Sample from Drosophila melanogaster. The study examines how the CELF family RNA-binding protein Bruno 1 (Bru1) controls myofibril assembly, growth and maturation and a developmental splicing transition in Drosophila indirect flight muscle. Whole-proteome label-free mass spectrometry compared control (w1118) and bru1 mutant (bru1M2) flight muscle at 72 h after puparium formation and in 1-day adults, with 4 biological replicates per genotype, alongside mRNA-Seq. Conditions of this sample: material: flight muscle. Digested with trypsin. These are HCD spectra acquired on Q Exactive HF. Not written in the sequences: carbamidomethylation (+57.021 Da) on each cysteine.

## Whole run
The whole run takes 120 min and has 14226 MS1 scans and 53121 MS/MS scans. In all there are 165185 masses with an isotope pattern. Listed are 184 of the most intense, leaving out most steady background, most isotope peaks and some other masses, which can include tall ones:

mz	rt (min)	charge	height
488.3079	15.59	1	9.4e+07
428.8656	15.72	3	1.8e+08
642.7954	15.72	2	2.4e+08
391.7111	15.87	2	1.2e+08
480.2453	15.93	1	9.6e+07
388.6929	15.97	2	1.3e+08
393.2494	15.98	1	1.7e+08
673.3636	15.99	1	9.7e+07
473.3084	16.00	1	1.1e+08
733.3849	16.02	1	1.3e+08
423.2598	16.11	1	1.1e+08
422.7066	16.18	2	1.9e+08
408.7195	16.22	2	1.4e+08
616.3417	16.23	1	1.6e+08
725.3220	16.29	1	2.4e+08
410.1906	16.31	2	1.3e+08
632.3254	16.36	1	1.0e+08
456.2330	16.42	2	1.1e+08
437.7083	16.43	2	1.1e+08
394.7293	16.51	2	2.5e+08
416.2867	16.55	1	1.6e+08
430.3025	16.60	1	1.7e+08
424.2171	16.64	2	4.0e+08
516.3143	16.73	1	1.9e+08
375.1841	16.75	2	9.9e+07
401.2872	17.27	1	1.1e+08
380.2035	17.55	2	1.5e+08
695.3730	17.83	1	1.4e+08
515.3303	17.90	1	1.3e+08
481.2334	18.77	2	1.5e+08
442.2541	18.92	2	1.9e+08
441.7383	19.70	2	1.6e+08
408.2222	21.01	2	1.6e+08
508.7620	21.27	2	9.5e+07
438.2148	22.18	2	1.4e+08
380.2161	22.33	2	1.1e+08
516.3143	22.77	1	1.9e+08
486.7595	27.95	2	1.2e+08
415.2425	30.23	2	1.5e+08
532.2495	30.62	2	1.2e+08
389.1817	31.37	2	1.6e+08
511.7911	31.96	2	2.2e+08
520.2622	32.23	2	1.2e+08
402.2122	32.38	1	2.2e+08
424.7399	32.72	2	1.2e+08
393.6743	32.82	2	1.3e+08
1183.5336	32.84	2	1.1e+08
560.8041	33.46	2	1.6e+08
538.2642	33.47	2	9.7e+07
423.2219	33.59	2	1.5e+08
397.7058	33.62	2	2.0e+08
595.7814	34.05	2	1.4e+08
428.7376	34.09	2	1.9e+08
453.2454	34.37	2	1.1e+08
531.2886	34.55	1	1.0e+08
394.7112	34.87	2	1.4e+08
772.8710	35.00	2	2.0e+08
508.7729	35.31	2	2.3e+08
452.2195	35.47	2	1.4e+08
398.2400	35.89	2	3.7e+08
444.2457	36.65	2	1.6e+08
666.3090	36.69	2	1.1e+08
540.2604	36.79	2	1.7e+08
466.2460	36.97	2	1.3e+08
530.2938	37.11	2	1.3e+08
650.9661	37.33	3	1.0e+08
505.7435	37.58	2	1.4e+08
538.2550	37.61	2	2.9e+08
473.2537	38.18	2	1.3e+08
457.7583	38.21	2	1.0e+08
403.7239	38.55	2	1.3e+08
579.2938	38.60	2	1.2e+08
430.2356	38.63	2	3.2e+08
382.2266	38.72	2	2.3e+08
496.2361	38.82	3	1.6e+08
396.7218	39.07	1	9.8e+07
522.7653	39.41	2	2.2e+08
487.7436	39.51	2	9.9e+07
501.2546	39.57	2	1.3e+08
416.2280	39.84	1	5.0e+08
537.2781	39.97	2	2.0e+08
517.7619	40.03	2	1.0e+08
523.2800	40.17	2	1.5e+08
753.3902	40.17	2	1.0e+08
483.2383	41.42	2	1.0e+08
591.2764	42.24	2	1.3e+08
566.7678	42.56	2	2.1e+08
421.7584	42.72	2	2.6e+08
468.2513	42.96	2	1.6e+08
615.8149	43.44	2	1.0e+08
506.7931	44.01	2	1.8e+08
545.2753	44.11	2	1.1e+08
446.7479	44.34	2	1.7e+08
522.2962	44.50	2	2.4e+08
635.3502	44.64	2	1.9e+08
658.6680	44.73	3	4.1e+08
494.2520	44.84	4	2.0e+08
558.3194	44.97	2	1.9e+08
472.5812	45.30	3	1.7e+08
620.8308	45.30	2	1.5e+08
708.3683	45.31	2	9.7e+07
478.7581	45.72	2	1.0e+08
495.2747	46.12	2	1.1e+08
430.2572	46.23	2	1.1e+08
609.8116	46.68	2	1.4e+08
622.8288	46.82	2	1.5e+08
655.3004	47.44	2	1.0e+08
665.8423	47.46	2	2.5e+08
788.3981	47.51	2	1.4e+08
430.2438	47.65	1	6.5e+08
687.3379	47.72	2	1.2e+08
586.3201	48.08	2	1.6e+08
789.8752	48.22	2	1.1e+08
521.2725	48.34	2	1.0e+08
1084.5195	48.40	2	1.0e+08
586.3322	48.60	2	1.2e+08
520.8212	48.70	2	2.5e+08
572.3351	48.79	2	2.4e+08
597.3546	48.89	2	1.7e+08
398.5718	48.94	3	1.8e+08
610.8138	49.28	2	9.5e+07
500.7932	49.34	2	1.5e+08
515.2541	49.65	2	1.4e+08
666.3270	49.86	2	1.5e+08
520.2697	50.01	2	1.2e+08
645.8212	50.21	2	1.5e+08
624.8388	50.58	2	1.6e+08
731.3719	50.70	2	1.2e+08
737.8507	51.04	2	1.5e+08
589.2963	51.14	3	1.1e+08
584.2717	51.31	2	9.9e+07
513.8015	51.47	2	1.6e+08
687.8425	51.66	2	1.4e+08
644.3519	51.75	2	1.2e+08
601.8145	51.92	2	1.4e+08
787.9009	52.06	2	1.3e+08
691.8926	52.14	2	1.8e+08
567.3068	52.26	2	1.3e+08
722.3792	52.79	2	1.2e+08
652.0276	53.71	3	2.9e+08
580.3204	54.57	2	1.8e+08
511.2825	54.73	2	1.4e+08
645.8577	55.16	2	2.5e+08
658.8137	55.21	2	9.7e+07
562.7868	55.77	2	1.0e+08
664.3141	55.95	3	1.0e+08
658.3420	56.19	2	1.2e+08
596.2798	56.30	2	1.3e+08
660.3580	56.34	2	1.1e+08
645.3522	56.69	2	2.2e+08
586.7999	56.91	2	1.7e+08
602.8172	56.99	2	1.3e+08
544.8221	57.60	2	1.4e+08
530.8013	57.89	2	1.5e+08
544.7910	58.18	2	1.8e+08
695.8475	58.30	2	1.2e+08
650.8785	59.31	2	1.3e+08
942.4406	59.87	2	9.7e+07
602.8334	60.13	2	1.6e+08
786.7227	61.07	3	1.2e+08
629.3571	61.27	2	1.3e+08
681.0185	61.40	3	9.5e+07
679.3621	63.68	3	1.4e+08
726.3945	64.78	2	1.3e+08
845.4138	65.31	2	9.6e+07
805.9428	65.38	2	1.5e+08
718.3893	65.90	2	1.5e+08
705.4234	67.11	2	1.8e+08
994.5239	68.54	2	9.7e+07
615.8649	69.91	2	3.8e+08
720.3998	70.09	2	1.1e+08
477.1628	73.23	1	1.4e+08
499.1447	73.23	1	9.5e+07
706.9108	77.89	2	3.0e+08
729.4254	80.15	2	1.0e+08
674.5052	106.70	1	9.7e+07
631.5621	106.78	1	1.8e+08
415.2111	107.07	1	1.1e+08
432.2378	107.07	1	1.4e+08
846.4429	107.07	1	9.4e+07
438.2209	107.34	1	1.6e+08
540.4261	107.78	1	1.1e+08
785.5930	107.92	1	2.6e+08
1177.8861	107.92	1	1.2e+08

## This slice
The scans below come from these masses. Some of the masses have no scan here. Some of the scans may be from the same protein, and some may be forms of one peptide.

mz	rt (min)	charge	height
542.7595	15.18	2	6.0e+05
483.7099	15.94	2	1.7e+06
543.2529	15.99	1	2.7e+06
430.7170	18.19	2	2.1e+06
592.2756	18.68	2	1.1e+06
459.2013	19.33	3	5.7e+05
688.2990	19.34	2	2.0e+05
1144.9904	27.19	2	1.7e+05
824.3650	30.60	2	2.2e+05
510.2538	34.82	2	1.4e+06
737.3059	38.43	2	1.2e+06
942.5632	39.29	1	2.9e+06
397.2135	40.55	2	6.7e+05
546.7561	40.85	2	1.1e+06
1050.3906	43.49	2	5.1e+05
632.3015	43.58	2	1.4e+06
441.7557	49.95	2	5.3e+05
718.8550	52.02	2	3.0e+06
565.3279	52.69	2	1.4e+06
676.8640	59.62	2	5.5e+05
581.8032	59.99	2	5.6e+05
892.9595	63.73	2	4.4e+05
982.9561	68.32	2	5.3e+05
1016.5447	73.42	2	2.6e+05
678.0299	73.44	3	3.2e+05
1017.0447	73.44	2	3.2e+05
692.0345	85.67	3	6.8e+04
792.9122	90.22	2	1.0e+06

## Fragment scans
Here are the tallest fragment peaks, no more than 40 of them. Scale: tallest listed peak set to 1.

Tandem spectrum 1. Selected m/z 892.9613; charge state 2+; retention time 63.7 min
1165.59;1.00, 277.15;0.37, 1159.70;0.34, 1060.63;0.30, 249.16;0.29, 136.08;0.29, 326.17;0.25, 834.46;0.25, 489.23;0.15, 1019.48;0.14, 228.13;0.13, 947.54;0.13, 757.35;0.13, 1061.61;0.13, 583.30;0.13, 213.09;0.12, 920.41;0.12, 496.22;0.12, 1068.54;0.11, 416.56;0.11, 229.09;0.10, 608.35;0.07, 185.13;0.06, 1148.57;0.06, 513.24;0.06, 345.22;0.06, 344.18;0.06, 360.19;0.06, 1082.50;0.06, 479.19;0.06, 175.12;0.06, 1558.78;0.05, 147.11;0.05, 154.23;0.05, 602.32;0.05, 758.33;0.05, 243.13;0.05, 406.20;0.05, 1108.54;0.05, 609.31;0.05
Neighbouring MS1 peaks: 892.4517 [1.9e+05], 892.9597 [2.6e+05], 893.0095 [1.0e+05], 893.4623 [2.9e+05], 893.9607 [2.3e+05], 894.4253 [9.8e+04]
Best hit: YLETLPPDTFGAAYVK
How sure: probable, 90%
Interpreted peaks: y1 at 147.11, y6 at 608.35, y10 at 1068.54, y11 at 1165.59, y11²⁺ at 583.30, b2 at 277.15, b3 at 406.20, y11-NH3 at 1148.57, b4-H2O at 489.23, b5-H2O at 602.32, a2 at 249.16, internal PD at 213.09, internal LE at 243.13, internal LET-H2O at 326.17, internal LET at 344.18, imm(Y) at 136.08

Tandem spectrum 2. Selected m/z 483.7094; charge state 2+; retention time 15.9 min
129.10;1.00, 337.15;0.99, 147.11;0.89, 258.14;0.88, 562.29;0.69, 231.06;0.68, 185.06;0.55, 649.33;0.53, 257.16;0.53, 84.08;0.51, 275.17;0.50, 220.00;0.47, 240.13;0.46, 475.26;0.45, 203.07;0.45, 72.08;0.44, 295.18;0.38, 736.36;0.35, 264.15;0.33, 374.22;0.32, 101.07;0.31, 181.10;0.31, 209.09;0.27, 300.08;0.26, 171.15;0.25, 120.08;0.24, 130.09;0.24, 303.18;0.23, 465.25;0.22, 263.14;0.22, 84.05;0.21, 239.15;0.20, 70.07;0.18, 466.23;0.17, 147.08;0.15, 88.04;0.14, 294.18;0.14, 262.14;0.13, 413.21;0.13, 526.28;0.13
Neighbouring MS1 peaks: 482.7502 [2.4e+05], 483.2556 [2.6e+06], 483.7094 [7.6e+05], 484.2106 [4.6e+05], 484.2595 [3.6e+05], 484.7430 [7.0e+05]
Best hit: DDSSSTAAGR
How sure: secure, 99%
Interpreted peaks: y3 at 303.18, y4 at 374.22, y5 at 475.26, y6 at 562.29, y7 at 649.33, y8 at 736.36, b2 at 231.06, b3-H2O at 300.08, a1 at 88.04, a2 at 203.07

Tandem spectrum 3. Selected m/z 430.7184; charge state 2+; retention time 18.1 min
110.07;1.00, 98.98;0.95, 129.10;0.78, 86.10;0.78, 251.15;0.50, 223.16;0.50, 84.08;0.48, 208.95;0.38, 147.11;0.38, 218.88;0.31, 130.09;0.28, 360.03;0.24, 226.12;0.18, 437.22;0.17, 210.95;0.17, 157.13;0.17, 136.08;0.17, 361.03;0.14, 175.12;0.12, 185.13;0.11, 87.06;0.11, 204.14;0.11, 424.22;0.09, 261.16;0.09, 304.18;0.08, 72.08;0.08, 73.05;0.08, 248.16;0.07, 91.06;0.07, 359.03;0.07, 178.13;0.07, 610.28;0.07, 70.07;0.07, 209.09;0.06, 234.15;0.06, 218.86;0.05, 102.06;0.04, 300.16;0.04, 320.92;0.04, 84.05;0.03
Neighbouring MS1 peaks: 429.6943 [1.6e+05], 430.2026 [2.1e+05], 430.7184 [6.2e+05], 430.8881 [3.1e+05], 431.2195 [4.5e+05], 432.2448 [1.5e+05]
Best hit: HLADYNK
How sure: secure, 99%
Interpreted peaks: y1 at 147.11, y2 at 261.16, y3 at 424.22, y5 at 610.28, b2 at 251.15, b4 at 437.22, y1-H2O at 129.10, y1-NH3 at 130.09, b3-H2O at 304.18, a2 at 223.16, internal LA-CO at 157.13, internal LA at 185.13, internal LAD at 300.16, imm(K-NH3) at 84.08, imm(L/I) at 86.10, imm(N) at 87.06, imm(H) at 110.07, imm(Y) at 136.08

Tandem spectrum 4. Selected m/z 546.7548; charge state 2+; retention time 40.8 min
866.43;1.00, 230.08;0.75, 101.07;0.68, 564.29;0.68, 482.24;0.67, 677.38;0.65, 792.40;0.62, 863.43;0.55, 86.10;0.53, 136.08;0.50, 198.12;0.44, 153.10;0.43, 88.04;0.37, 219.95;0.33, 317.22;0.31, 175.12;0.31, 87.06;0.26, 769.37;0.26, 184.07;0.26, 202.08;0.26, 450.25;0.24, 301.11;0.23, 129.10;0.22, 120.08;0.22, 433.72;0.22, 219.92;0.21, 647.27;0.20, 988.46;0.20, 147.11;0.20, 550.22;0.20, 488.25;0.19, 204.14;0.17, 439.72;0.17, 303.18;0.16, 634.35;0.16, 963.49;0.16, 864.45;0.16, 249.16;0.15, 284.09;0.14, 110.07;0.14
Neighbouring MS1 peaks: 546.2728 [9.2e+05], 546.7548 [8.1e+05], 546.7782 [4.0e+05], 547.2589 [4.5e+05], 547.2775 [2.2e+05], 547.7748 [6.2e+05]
Best hit: NDADINFQR
How sure: probable, 90%
Interpreted peaks: y1 at 175.12, y2 at 303.18, y3 at 450.25, y4 at 564.29, y5 at 677.38, y6 at 792.40, y7 at 863.43, b2 at 230.08, b3 at 301.11, b3-NH3 at 284.09, a1 at 87.06, a2 at 202.08, imm(L/I) at 86.10, imm(D) at 88.04, imm(Q) at 101.07, imm(F) at 120.08

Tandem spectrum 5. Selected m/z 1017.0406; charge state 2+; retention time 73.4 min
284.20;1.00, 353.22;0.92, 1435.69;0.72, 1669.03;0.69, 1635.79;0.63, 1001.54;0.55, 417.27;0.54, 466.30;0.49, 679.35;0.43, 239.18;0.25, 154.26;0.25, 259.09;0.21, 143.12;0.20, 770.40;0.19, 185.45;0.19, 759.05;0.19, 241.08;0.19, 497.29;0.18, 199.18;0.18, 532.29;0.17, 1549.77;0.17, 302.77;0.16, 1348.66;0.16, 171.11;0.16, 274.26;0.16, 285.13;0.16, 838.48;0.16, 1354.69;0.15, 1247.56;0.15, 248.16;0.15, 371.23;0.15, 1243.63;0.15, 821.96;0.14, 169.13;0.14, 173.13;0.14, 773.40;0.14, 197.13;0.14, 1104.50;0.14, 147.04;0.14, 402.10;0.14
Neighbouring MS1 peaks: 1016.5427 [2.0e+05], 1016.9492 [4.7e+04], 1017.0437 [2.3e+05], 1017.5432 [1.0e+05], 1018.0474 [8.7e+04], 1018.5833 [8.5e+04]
Best hit: GLIISLSTDDPLQFHFTK at M+1
How sure: probable, 90%
Interpreted peaks: y2 at 248.16, y4 at 532.29, y5 at 679.35, y11 at 1348.66, y12 at 1435.69, y14 at 1635.79, b2 at 171.11, b3 at 284.20, b5-H2O at 466.30, a2 at 143.12, internal PLQFHF at 770.40

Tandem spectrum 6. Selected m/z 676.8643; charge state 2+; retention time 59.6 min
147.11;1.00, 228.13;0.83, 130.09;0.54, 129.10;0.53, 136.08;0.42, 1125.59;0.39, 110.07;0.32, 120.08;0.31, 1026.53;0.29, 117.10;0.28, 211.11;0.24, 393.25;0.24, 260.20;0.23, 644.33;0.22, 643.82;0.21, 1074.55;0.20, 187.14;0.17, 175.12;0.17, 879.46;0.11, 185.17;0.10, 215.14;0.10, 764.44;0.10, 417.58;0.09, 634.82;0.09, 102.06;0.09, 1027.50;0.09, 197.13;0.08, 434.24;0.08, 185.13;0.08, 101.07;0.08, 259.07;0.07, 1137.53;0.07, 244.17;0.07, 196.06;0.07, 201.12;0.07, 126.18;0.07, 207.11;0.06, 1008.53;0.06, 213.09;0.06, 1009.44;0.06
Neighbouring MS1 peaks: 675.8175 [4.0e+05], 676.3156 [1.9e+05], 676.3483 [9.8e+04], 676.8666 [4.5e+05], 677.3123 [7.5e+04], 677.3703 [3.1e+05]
Best hit: VQVFDSNGIFVK
How sure: secure, 99%
Interpreted peaks: y1 at 147.11, y3 at 393.25, y7 at 764.44, y8 at 879.46, y9 at 1026.53, y10 at 1125.59, b2 at 228.13, y1-H2O at 129.10, y1-NH3 at 130.09, b2-NH3 at 211.11, imm(Q) at 101.07, imm(F) at 120.08

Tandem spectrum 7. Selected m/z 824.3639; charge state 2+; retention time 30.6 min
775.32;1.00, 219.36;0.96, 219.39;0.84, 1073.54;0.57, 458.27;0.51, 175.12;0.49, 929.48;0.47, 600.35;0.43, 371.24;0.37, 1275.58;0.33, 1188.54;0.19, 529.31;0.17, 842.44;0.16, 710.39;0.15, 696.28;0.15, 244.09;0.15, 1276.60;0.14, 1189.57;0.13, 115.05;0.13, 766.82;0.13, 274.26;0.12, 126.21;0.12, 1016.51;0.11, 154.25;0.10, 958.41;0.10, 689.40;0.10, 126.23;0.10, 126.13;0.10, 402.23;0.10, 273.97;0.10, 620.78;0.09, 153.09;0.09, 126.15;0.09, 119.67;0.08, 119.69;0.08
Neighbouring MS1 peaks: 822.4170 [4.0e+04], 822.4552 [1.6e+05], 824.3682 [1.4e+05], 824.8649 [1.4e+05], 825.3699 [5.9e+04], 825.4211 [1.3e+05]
Best hit: GGEESDGSSNQAASPVR
How sure: secure, 99%
Interpreted peaks: y1 at 175.12, y3 at 371.24, y4 at 458.27, y5 at 529.31, y6 at 600.35, y8 at 842.44, y9 at 929.48, y10 at 1016.51, y11 at 1073.54, y13 at 1275.58, b2 at 115.05, b3 at 244.09, y7-H2O at 710.39

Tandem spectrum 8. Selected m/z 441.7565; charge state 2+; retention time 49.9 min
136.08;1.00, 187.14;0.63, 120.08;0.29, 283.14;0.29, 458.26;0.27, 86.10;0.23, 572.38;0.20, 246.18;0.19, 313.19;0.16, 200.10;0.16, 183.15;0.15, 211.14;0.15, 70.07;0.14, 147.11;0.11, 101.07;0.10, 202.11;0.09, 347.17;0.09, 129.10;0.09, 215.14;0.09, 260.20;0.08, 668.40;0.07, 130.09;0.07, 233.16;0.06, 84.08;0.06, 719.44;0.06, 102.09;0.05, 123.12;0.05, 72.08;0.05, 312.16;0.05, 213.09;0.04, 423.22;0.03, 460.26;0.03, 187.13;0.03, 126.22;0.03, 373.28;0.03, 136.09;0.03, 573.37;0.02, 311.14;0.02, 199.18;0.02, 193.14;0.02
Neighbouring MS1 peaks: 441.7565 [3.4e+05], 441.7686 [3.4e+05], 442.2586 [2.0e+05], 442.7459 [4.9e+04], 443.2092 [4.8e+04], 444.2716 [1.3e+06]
Best hit: YFAQIIK
How sure: secure, 99%
Interpreted peaks: y1 at 147.11, y2 at 260.20, y3 at 373.28, y5 at 572.38, y6 at 719.44, b2 at 311.14, y1-H2O at 129.10, y1-NH3 at 130.09, a2 at 283.14, internal AQ at 200.10, internal AQI at 313.19, internal FAQ at 347.17, internal FAQI at 460.26, imm(K-NH3) at 84.08, imm(L/I) at 86.10, imm(Q) at 101.07, imm(F) at 120.08, imm(Y) at 136.08

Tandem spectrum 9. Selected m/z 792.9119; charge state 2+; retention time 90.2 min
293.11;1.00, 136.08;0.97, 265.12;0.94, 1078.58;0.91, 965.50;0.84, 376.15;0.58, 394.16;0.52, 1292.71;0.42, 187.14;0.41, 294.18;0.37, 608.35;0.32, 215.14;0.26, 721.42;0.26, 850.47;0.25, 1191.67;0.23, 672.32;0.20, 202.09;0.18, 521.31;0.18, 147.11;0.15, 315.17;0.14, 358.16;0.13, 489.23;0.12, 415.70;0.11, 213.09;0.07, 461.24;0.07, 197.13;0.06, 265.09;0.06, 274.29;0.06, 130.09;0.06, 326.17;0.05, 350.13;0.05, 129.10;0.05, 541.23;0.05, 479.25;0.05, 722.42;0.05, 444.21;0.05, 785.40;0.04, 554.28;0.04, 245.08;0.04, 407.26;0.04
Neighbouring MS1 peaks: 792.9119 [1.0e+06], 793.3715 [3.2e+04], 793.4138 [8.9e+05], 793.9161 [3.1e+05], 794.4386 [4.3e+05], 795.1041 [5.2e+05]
Best hit: YETLLDELSNIFK
How sure: secure, 99%
Interpreted peaks: y1 at 147.11, y2 at 294.18, y3 at 407.26, y4 at 521.31, y5 at 608.35, y6 at 721.42, y7 at 850.47, y8 at 965.50, y9 at 1078.58, y10 at 1191.67, y11 at 1292.71, b2 at 293.11, b3 at 394.16, y1-H2O at 129.10, y1-NH3 at 130.09, b3-H2O at 376.15, b4-H2O at 489.23, a2 at 265.12, internal TL-CO at 187.14, internal TL-H2O at 197.13, internal TL at 215.14, internal DE at 245.08, internal LSN at 315.17, internal LDE at 358.16, internal ELSN at 444.21, imm(Y) at 136.08

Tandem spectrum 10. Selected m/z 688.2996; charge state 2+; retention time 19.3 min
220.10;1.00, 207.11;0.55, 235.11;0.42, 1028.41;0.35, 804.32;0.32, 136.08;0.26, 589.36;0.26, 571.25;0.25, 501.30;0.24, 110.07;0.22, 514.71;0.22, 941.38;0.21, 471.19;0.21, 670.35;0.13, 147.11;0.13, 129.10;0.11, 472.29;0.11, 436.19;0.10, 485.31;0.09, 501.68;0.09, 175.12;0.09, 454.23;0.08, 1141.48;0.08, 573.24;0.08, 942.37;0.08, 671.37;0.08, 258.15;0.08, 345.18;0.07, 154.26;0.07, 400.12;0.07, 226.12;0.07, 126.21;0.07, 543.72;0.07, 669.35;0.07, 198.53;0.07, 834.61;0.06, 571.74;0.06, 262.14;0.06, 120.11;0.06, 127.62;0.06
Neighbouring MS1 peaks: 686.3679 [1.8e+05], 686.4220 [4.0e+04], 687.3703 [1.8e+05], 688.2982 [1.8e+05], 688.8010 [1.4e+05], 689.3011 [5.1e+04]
Best hit: AYLSHCAHCEK
How sure: secure, 99%
Interpreted peaks: y1 at 147.11, y3 at 436.19, y6 at 804.32, y7 at 941.38, y7²⁺ at 471.19, y8 at 1028.41, y8²⁺ at 514.71, y9 at 1141.48, y9²⁺ at 571.25, b2 at 235.11, y1-H2O at 129.10, y2-H2O at 258.15, a2 at 207.11, imm(H) at 110.07, imm(Y) at 136.08

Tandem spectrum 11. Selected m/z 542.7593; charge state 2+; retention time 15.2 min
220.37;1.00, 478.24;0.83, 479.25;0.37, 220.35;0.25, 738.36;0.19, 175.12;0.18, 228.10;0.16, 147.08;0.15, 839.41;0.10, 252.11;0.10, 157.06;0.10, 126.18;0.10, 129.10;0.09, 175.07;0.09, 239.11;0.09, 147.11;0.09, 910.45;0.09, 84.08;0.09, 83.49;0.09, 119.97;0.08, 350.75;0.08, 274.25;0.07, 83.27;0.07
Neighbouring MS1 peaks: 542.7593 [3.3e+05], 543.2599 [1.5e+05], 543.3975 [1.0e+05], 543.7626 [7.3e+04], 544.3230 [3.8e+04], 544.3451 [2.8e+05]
Best hit: SSATSSTTNTK
How sure: probable, 90%
Interpreted peaks: y1 at 147.11, y7 at 738.36, y8 at 839.41, y9 at 910.45, b2 at 175.07, y1-H2O at 129.10, b2-H2O at 157.06, b3-H2O at 228.10, a2 at 147.08, imm(K-NH3) at 84.08

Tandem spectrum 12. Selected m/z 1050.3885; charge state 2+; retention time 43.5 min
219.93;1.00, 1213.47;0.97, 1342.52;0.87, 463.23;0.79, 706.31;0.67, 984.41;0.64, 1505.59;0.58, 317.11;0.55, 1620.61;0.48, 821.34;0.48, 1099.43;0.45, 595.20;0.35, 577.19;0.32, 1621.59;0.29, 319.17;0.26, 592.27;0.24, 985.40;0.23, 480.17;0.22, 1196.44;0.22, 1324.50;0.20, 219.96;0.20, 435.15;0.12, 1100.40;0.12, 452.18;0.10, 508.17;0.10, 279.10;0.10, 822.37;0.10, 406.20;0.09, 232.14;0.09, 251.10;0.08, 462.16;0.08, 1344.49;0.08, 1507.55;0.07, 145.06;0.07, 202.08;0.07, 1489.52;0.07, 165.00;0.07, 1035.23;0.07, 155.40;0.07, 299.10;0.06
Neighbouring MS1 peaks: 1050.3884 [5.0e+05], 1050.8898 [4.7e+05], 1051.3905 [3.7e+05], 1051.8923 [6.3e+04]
Best hit: SGGDYDYENDYDNEGSSGR
How sure: secure, 99%
Interpreted peaks: y2 at 232.14, y3 at 319.17, y4 at 406.20, y5 at 463.23, y6 at 592.27, y7 at 706.31, y8 at 821.34, y9 at 984.41, y10 at 1099.43, y11 at 1213.47, y12 at 1342.52, y13 at 1505.59, y14 at 1620.61, b2 at 145.06, b3 at 202.08, b4 at 317.11, b5 at 480.17, b6 at 595.20, y11-NH3 at 1196.44, y12-H2O at 1324.50, b4-H2O at 299.10, b5-H2O at 462.16, b6-H2O at 577.19, a5 at 452.18, internal DY-CO at 251.10, internal DY at 279.10, internal NDYD at 508.17

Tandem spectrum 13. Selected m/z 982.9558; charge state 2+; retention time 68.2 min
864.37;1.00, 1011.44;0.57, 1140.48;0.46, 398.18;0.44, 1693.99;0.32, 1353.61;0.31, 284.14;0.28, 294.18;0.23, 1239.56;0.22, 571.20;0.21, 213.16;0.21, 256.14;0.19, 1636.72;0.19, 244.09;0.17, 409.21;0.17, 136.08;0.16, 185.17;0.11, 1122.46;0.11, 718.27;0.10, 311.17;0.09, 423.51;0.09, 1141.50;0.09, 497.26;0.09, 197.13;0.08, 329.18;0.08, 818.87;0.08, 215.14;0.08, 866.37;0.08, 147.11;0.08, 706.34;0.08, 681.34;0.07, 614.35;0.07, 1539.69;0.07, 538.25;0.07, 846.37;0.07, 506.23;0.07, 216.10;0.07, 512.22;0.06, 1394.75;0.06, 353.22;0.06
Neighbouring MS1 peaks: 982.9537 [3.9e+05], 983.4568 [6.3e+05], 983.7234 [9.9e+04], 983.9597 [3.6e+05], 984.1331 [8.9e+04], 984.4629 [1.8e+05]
Best hit: ITNPWNVEFPNDEDFK
How sure: secure, 99%
Interpreted peaks: y1 at 147.11, y2 at 294.18, y3 at 409.21, y4 at 538.25, y7 at 864.37, y8 at 1011.44, y8²⁺ at 506.23, y9 at 1140.48, y10 at 1239.56, y11 at 1353.61, y12 at 1539.69, y13 at 1636.72, y13²⁺ at 818.87, b2 at 215.14, b3 at 329.18, y7-H2O at 846.37, y9-H2O at 1122.46, b2-H2O at 197.13, b3-H2O at 311.17, internal TN at 216.10, internal PW-CO at 256.14, internal PW at 284.14, internal NPW at 398.18, internal PWNV at 497.26, internal NPWN at 512.22, internal PNDED at 571.20, internal PNDEDF at 718.27

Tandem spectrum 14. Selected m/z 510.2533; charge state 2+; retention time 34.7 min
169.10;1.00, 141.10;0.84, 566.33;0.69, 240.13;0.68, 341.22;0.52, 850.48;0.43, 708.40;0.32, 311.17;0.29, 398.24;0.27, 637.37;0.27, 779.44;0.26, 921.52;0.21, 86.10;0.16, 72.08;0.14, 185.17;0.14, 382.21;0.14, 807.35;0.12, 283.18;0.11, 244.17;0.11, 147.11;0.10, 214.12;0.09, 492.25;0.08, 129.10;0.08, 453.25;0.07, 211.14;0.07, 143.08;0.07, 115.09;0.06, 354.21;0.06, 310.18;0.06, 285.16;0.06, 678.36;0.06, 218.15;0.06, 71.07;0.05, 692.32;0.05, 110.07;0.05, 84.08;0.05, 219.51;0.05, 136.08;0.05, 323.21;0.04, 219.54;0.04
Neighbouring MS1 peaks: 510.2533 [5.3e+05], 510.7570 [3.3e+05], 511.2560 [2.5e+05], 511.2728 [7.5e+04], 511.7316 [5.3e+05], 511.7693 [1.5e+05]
Best hit: VLDSEDVSR
How sure: probable, 90%
Interpreted peaks: y6 at 692.32, y7 at 807.35, b3-H2O at 310.18, a2 at 185.17, imm(V) at 72.08, imm(L/I) at 86.10

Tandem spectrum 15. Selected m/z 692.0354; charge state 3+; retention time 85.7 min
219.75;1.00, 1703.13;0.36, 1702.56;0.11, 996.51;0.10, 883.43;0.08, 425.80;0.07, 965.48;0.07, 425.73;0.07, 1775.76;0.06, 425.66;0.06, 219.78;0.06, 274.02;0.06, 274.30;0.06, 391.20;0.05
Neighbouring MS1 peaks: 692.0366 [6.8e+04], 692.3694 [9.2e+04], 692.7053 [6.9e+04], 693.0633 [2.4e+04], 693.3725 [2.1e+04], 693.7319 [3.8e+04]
Best hit: VAYRYETLLDELSNIFK
How sure: uncertain, 60%
Interpreted peaks: y8 at 965.48, b7 at 883.43, b8 at 996.51

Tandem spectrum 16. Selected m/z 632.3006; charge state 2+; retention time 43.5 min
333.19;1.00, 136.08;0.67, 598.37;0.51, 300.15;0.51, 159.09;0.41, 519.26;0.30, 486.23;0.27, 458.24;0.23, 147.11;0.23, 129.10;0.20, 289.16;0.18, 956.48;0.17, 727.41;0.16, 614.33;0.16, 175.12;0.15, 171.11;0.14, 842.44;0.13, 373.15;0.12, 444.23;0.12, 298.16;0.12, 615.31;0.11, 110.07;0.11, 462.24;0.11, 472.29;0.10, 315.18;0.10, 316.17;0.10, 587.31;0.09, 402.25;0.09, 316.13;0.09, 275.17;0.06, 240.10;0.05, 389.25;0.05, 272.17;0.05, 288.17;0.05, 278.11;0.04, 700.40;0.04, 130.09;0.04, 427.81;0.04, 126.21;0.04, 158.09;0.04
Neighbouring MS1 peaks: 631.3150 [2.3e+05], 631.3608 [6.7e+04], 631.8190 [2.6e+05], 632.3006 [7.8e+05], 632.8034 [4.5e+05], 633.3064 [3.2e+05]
Best hit: SGYNDEPVLGGR
How sure: secure, 99%
Interpreted peaks: y1 at 175.12, y3 at 289.16, y4 at 402.25, y6 at 598.37, y7 at 727.41, y8 at 842.44, y9 at 956.48, y1-NH3 at 158.09, imm(Y) at 136.08

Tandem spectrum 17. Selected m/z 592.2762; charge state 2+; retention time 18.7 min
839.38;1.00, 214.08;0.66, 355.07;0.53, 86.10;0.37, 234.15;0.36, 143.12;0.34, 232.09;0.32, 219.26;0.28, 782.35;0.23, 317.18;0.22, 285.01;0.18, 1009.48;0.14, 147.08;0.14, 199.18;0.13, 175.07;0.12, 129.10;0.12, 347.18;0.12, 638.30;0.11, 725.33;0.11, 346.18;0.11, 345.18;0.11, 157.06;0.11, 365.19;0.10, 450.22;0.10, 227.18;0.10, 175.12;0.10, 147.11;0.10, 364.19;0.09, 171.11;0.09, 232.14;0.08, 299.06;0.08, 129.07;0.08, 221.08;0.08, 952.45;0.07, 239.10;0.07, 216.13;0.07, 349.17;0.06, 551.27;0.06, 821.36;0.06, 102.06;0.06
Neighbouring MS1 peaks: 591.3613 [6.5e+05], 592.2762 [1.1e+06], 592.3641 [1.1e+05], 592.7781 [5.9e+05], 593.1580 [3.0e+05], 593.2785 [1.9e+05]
Best hit: SSGLGGSSTTDSK
How sure: secure, 99%
Interpreted peaks: y1 at 147.11, y2 at 234.15, y3 at 349.17, y4 at 450.22, y5 at 551.27, y6 at 638.30, y7 at 725.33, y8 at 782.35, y9 at 839.38, y10 at 952.45, y11 at 1009.48, b2 at 175.07, b3 at 232.09, b4 at 345.18, y1-H2O at 129.10, y2-H2O at 216.13, y9-H2O at 821.36, b2-H2O at 157.06, b3-H2O at 214.08, a2 at 147.08, a4 at 317.18, internal GL-CO at 143.12, internal GL at 171.11, imm(L/I) at 86.10

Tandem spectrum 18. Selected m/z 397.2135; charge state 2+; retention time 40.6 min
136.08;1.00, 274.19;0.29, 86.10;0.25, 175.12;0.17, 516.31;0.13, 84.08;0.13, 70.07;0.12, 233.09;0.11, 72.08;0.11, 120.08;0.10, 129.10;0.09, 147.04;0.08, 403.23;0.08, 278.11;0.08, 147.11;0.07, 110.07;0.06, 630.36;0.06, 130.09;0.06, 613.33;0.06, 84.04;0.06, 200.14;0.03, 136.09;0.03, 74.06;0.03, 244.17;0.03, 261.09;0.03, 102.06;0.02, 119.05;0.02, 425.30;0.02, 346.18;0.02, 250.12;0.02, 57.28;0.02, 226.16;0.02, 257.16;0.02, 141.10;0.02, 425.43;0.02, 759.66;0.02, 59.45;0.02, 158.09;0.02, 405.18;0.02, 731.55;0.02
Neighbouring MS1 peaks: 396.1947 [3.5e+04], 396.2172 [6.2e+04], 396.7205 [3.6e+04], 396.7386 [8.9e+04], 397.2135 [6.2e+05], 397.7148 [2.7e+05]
Best hit: YNQGALK
How sure: uncertain, 60%
Interpreted peaks: y1 at 147.11, y5 at 516.31, y6 at 630.36, b2 at 278.11, y1-H2O at 129.10, y1-NH3 at 130.09, y6-NH3 at 613.33, b2-NH3 at 261.09, a2 at 250.12, imm(Q-NH3) at 84.04, imm(K-NH3) at 84.08, imm(L/I) at 86.10, imm(Y) at 136.08

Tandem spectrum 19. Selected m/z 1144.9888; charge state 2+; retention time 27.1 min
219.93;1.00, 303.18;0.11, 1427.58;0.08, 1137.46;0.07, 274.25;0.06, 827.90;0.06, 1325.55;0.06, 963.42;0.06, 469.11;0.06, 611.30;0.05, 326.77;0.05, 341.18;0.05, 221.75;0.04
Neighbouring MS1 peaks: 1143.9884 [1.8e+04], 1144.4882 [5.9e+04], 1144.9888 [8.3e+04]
Best hit: NAGSSSTGGAATSTSSGGGDTASDQR at M+2
How sure: uncertain, 55%
Interpreted peaks: y2 at 303.18, y10 at 963.42, y12 at 1137.46, y14 at 1325.55

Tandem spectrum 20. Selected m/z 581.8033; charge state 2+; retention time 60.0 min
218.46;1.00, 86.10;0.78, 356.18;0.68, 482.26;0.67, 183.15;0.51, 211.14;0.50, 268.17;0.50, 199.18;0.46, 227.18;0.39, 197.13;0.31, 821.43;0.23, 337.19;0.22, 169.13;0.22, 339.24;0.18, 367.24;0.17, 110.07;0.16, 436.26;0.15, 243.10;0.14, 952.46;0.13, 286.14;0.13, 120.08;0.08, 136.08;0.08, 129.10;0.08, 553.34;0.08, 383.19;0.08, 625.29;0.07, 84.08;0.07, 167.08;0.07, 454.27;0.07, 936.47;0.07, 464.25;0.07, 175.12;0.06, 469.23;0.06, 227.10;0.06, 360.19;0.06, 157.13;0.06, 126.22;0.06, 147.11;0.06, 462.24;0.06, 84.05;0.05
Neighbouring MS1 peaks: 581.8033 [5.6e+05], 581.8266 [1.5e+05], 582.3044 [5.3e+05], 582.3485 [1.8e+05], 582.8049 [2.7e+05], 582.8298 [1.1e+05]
Best hit: PLMPVYWEK
How sure: favoured, 75%
Interpreted peaks: y1 at 147.11, y3 at 462.24, y4 at 625.29, y6 at 821.43, y7 at 952.46, b2 at 211.14, y1-H2O at 129.10, a2 at 183.15, internal PVY at 360.19, imm(E-H2O) at 84.05, imm(K-NH3) at 84.08, imm(L/I) at 86.10, imm(Y) at 136.08

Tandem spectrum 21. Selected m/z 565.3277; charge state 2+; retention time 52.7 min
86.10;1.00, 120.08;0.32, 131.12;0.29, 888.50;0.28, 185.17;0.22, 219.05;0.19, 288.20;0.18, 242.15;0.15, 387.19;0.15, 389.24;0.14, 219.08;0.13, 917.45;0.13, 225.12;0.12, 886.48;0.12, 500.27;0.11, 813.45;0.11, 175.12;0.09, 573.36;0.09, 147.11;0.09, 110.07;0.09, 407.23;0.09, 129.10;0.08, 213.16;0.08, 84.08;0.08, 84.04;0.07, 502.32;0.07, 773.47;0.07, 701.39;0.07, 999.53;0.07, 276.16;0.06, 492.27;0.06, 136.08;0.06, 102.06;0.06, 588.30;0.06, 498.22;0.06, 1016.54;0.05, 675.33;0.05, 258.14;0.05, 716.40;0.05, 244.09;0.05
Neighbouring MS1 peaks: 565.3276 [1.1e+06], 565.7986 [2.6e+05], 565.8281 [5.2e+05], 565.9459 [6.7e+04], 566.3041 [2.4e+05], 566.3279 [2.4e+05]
Best hit: LQDSLAIIEK
How sure: secure, 99%
Interpreted peaks: y1 at 147.11, y2 at 276.16, y3 at 389.24, y4 at 502.32, y5 at 573.36, y7 at 773.47, y8 at 888.50, b2 at 242.15, y1-H2O at 129.10, y2-H2O at 258.14, y9-NH3 at 999.53, y9-NH3²⁺ at 500.27, b2-NH3 at 225.12, internal QD at 244.09, internal DSLA at 387.19, imm(E-H2O) at 84.04, imm(K-NH3) at 84.08, imm(L/I) at 86.10, imm(E) at 102.06

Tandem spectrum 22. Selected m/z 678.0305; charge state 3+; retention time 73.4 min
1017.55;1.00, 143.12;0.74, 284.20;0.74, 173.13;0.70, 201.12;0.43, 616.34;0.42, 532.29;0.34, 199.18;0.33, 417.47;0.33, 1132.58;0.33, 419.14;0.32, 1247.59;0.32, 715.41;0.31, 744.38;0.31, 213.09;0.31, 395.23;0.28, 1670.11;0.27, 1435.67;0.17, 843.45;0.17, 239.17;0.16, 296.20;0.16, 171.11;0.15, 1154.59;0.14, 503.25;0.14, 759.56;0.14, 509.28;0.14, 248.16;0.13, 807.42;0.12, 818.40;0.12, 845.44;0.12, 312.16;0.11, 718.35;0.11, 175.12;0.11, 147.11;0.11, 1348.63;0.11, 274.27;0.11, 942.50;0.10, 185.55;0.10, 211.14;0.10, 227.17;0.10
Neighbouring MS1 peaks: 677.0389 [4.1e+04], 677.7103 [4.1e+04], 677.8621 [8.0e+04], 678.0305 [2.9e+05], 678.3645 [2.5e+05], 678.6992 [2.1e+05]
Best hit: GLIISLSTDDPLQFHFTK
How sure: secure, 99%
Interpreted peaks: y1 at 147.11, y2 at 248.16, y3 at 395.23, y4 at 532.29, y6 at 807.42, y8 at 1017.55, y8²⁺ at 509.28, y9 at 1132.58, y10 at 1247.59, y12²⁺ at 718.35, y14²⁺ at 818.40, b2 at 171.11, b3 at 284.20, a2 at 143.12, internal IS-CO at 173.13, internal LI-CO at 199.18, internal IS at 201.12, internal PL at 211.14, internal DP at 213.09, internal LI at 227.17, internal STDD at 419.14

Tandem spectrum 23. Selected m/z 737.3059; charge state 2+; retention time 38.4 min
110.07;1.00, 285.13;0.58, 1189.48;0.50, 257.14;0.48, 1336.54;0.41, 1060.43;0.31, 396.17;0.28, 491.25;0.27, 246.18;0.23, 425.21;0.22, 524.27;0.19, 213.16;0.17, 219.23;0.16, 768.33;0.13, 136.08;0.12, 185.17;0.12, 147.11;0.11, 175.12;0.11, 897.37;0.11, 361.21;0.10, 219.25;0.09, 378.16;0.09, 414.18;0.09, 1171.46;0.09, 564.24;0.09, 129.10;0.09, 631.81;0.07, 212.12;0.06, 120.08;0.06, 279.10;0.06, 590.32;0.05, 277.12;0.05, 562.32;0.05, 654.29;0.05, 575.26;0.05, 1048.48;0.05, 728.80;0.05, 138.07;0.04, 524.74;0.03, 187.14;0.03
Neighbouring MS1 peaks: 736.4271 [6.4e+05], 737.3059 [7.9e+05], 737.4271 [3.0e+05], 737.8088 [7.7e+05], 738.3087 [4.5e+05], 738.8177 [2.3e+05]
Best hit: HFEYENNDYSR
How sure: secure, 99%
Interpreted peaks: y1 at 175.12, y3 at 425.21, y5 at 654.29, y6 at 768.33, y7 at 897.37, y8 at 1060.43, y9 at 1189.48, y10 at 1336.54, b2 at 285.13, b3 at 414.18, y9-H2O at 1171.46, b3-H2O at 396.17, a2 at 257.14, internal FE at 277.12, internal DY at 279.10, imm(H) at 110.07, imm(F) at 120.08, imm(Y) at 136.08

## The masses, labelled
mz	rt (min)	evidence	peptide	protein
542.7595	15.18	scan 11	SSATSSTTNTK	Thin, isoform C (B7YZK8)
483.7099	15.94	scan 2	DDSSSTAAGR	Thin, isoform C (B7YZK8)
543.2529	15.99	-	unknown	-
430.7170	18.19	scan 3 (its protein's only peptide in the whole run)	HLADYNK	28S ribosomal protein S14, mitochondrial (A0JQ38) (rests on one peptide)
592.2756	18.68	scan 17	SSGLGGSSTTDSK	Thin, isoform C (B7YZK8)
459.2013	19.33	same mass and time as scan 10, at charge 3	AYLSHCAHCEK	Thin, isoform C (B7YZK8)
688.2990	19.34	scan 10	AYLSHCAHCEK	Thin, isoform C (B7YZK8)
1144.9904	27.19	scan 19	NAGSSSTGGAATSTSSGGGDTASDQR at M+2 (uncertain)	Thin, isoform C (B7YZK8), if the peptide is right
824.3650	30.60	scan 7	GGEESDGSSNQAASPVR	Thin, isoform C (B7YZK8)
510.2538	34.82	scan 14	VLDSEDVSR	Thin, isoform C (B7YZK8)
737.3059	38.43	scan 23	HFEYENNDYSR	Thin, isoform C (B7YZK8)
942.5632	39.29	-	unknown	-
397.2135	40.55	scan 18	YNQGALK (uncertain)	AT07420p (Q7JWU9), if the peptide is right
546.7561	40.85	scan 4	NDADINFQR	AMPdeam
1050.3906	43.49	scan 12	SGGDYDYENDYDNEGSSGR	Thin, isoform C (B7YZK8)
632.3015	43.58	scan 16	SGYNDEPVLGGR	Thin, isoform C (B7YZK8)
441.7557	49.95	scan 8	YFAQIIK	AMPdeam
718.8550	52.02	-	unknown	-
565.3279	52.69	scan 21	LQDSLAIIEK	Thin, isoform C (B7YZK8)
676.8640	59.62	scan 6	VQVFDSNGIFVK	Thin, isoform C (B7YZK8)
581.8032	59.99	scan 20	PLMPVYWEK (uncertain)	Coq4, if the peptide is right
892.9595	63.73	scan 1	YLETLPPDTFGAAYVK	Coq4
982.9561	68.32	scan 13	ITNPWNVEFPNDEDFK	AMPdeam
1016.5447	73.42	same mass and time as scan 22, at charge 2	GLIISLSTDDPLQFHFTK	AMPdeam
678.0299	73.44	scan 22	GLIISLSTDDPLQFHFTK	AMPdeam
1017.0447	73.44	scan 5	GLIISLSTDDPLQFHFTK at M+1	AMPdeam
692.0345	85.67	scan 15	VAYRYETLLDELSNIFK (uncertain)	AMPdeam, if the peptide is right
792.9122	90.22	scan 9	YETLLDELSNIFK	AMPdeam

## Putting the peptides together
- Scans 2, 6, 7, 10, 11, 12, 14, 16, 17, 21 and 23: 11 peptides of Thin, isoform C (tn, B7YZK8). These scans cover residues 104-114, 146-155, 256-266, 337-348, 369-387, 427-435, 544-560, 867-877, 911-920, 1096-1108 and 1279-1290 of its 1517 residues. Scan 19 may belong here too.
- Scans 4, 5, 8, 9, 13 and 22: 5 peptides of AMP deaminase (AMPdeam, X2JEY5). These scans cover residues 153-161, 239-254, 446-452, 685-702 and 773-785 of its 798 residues. Scan 15 may belong here too.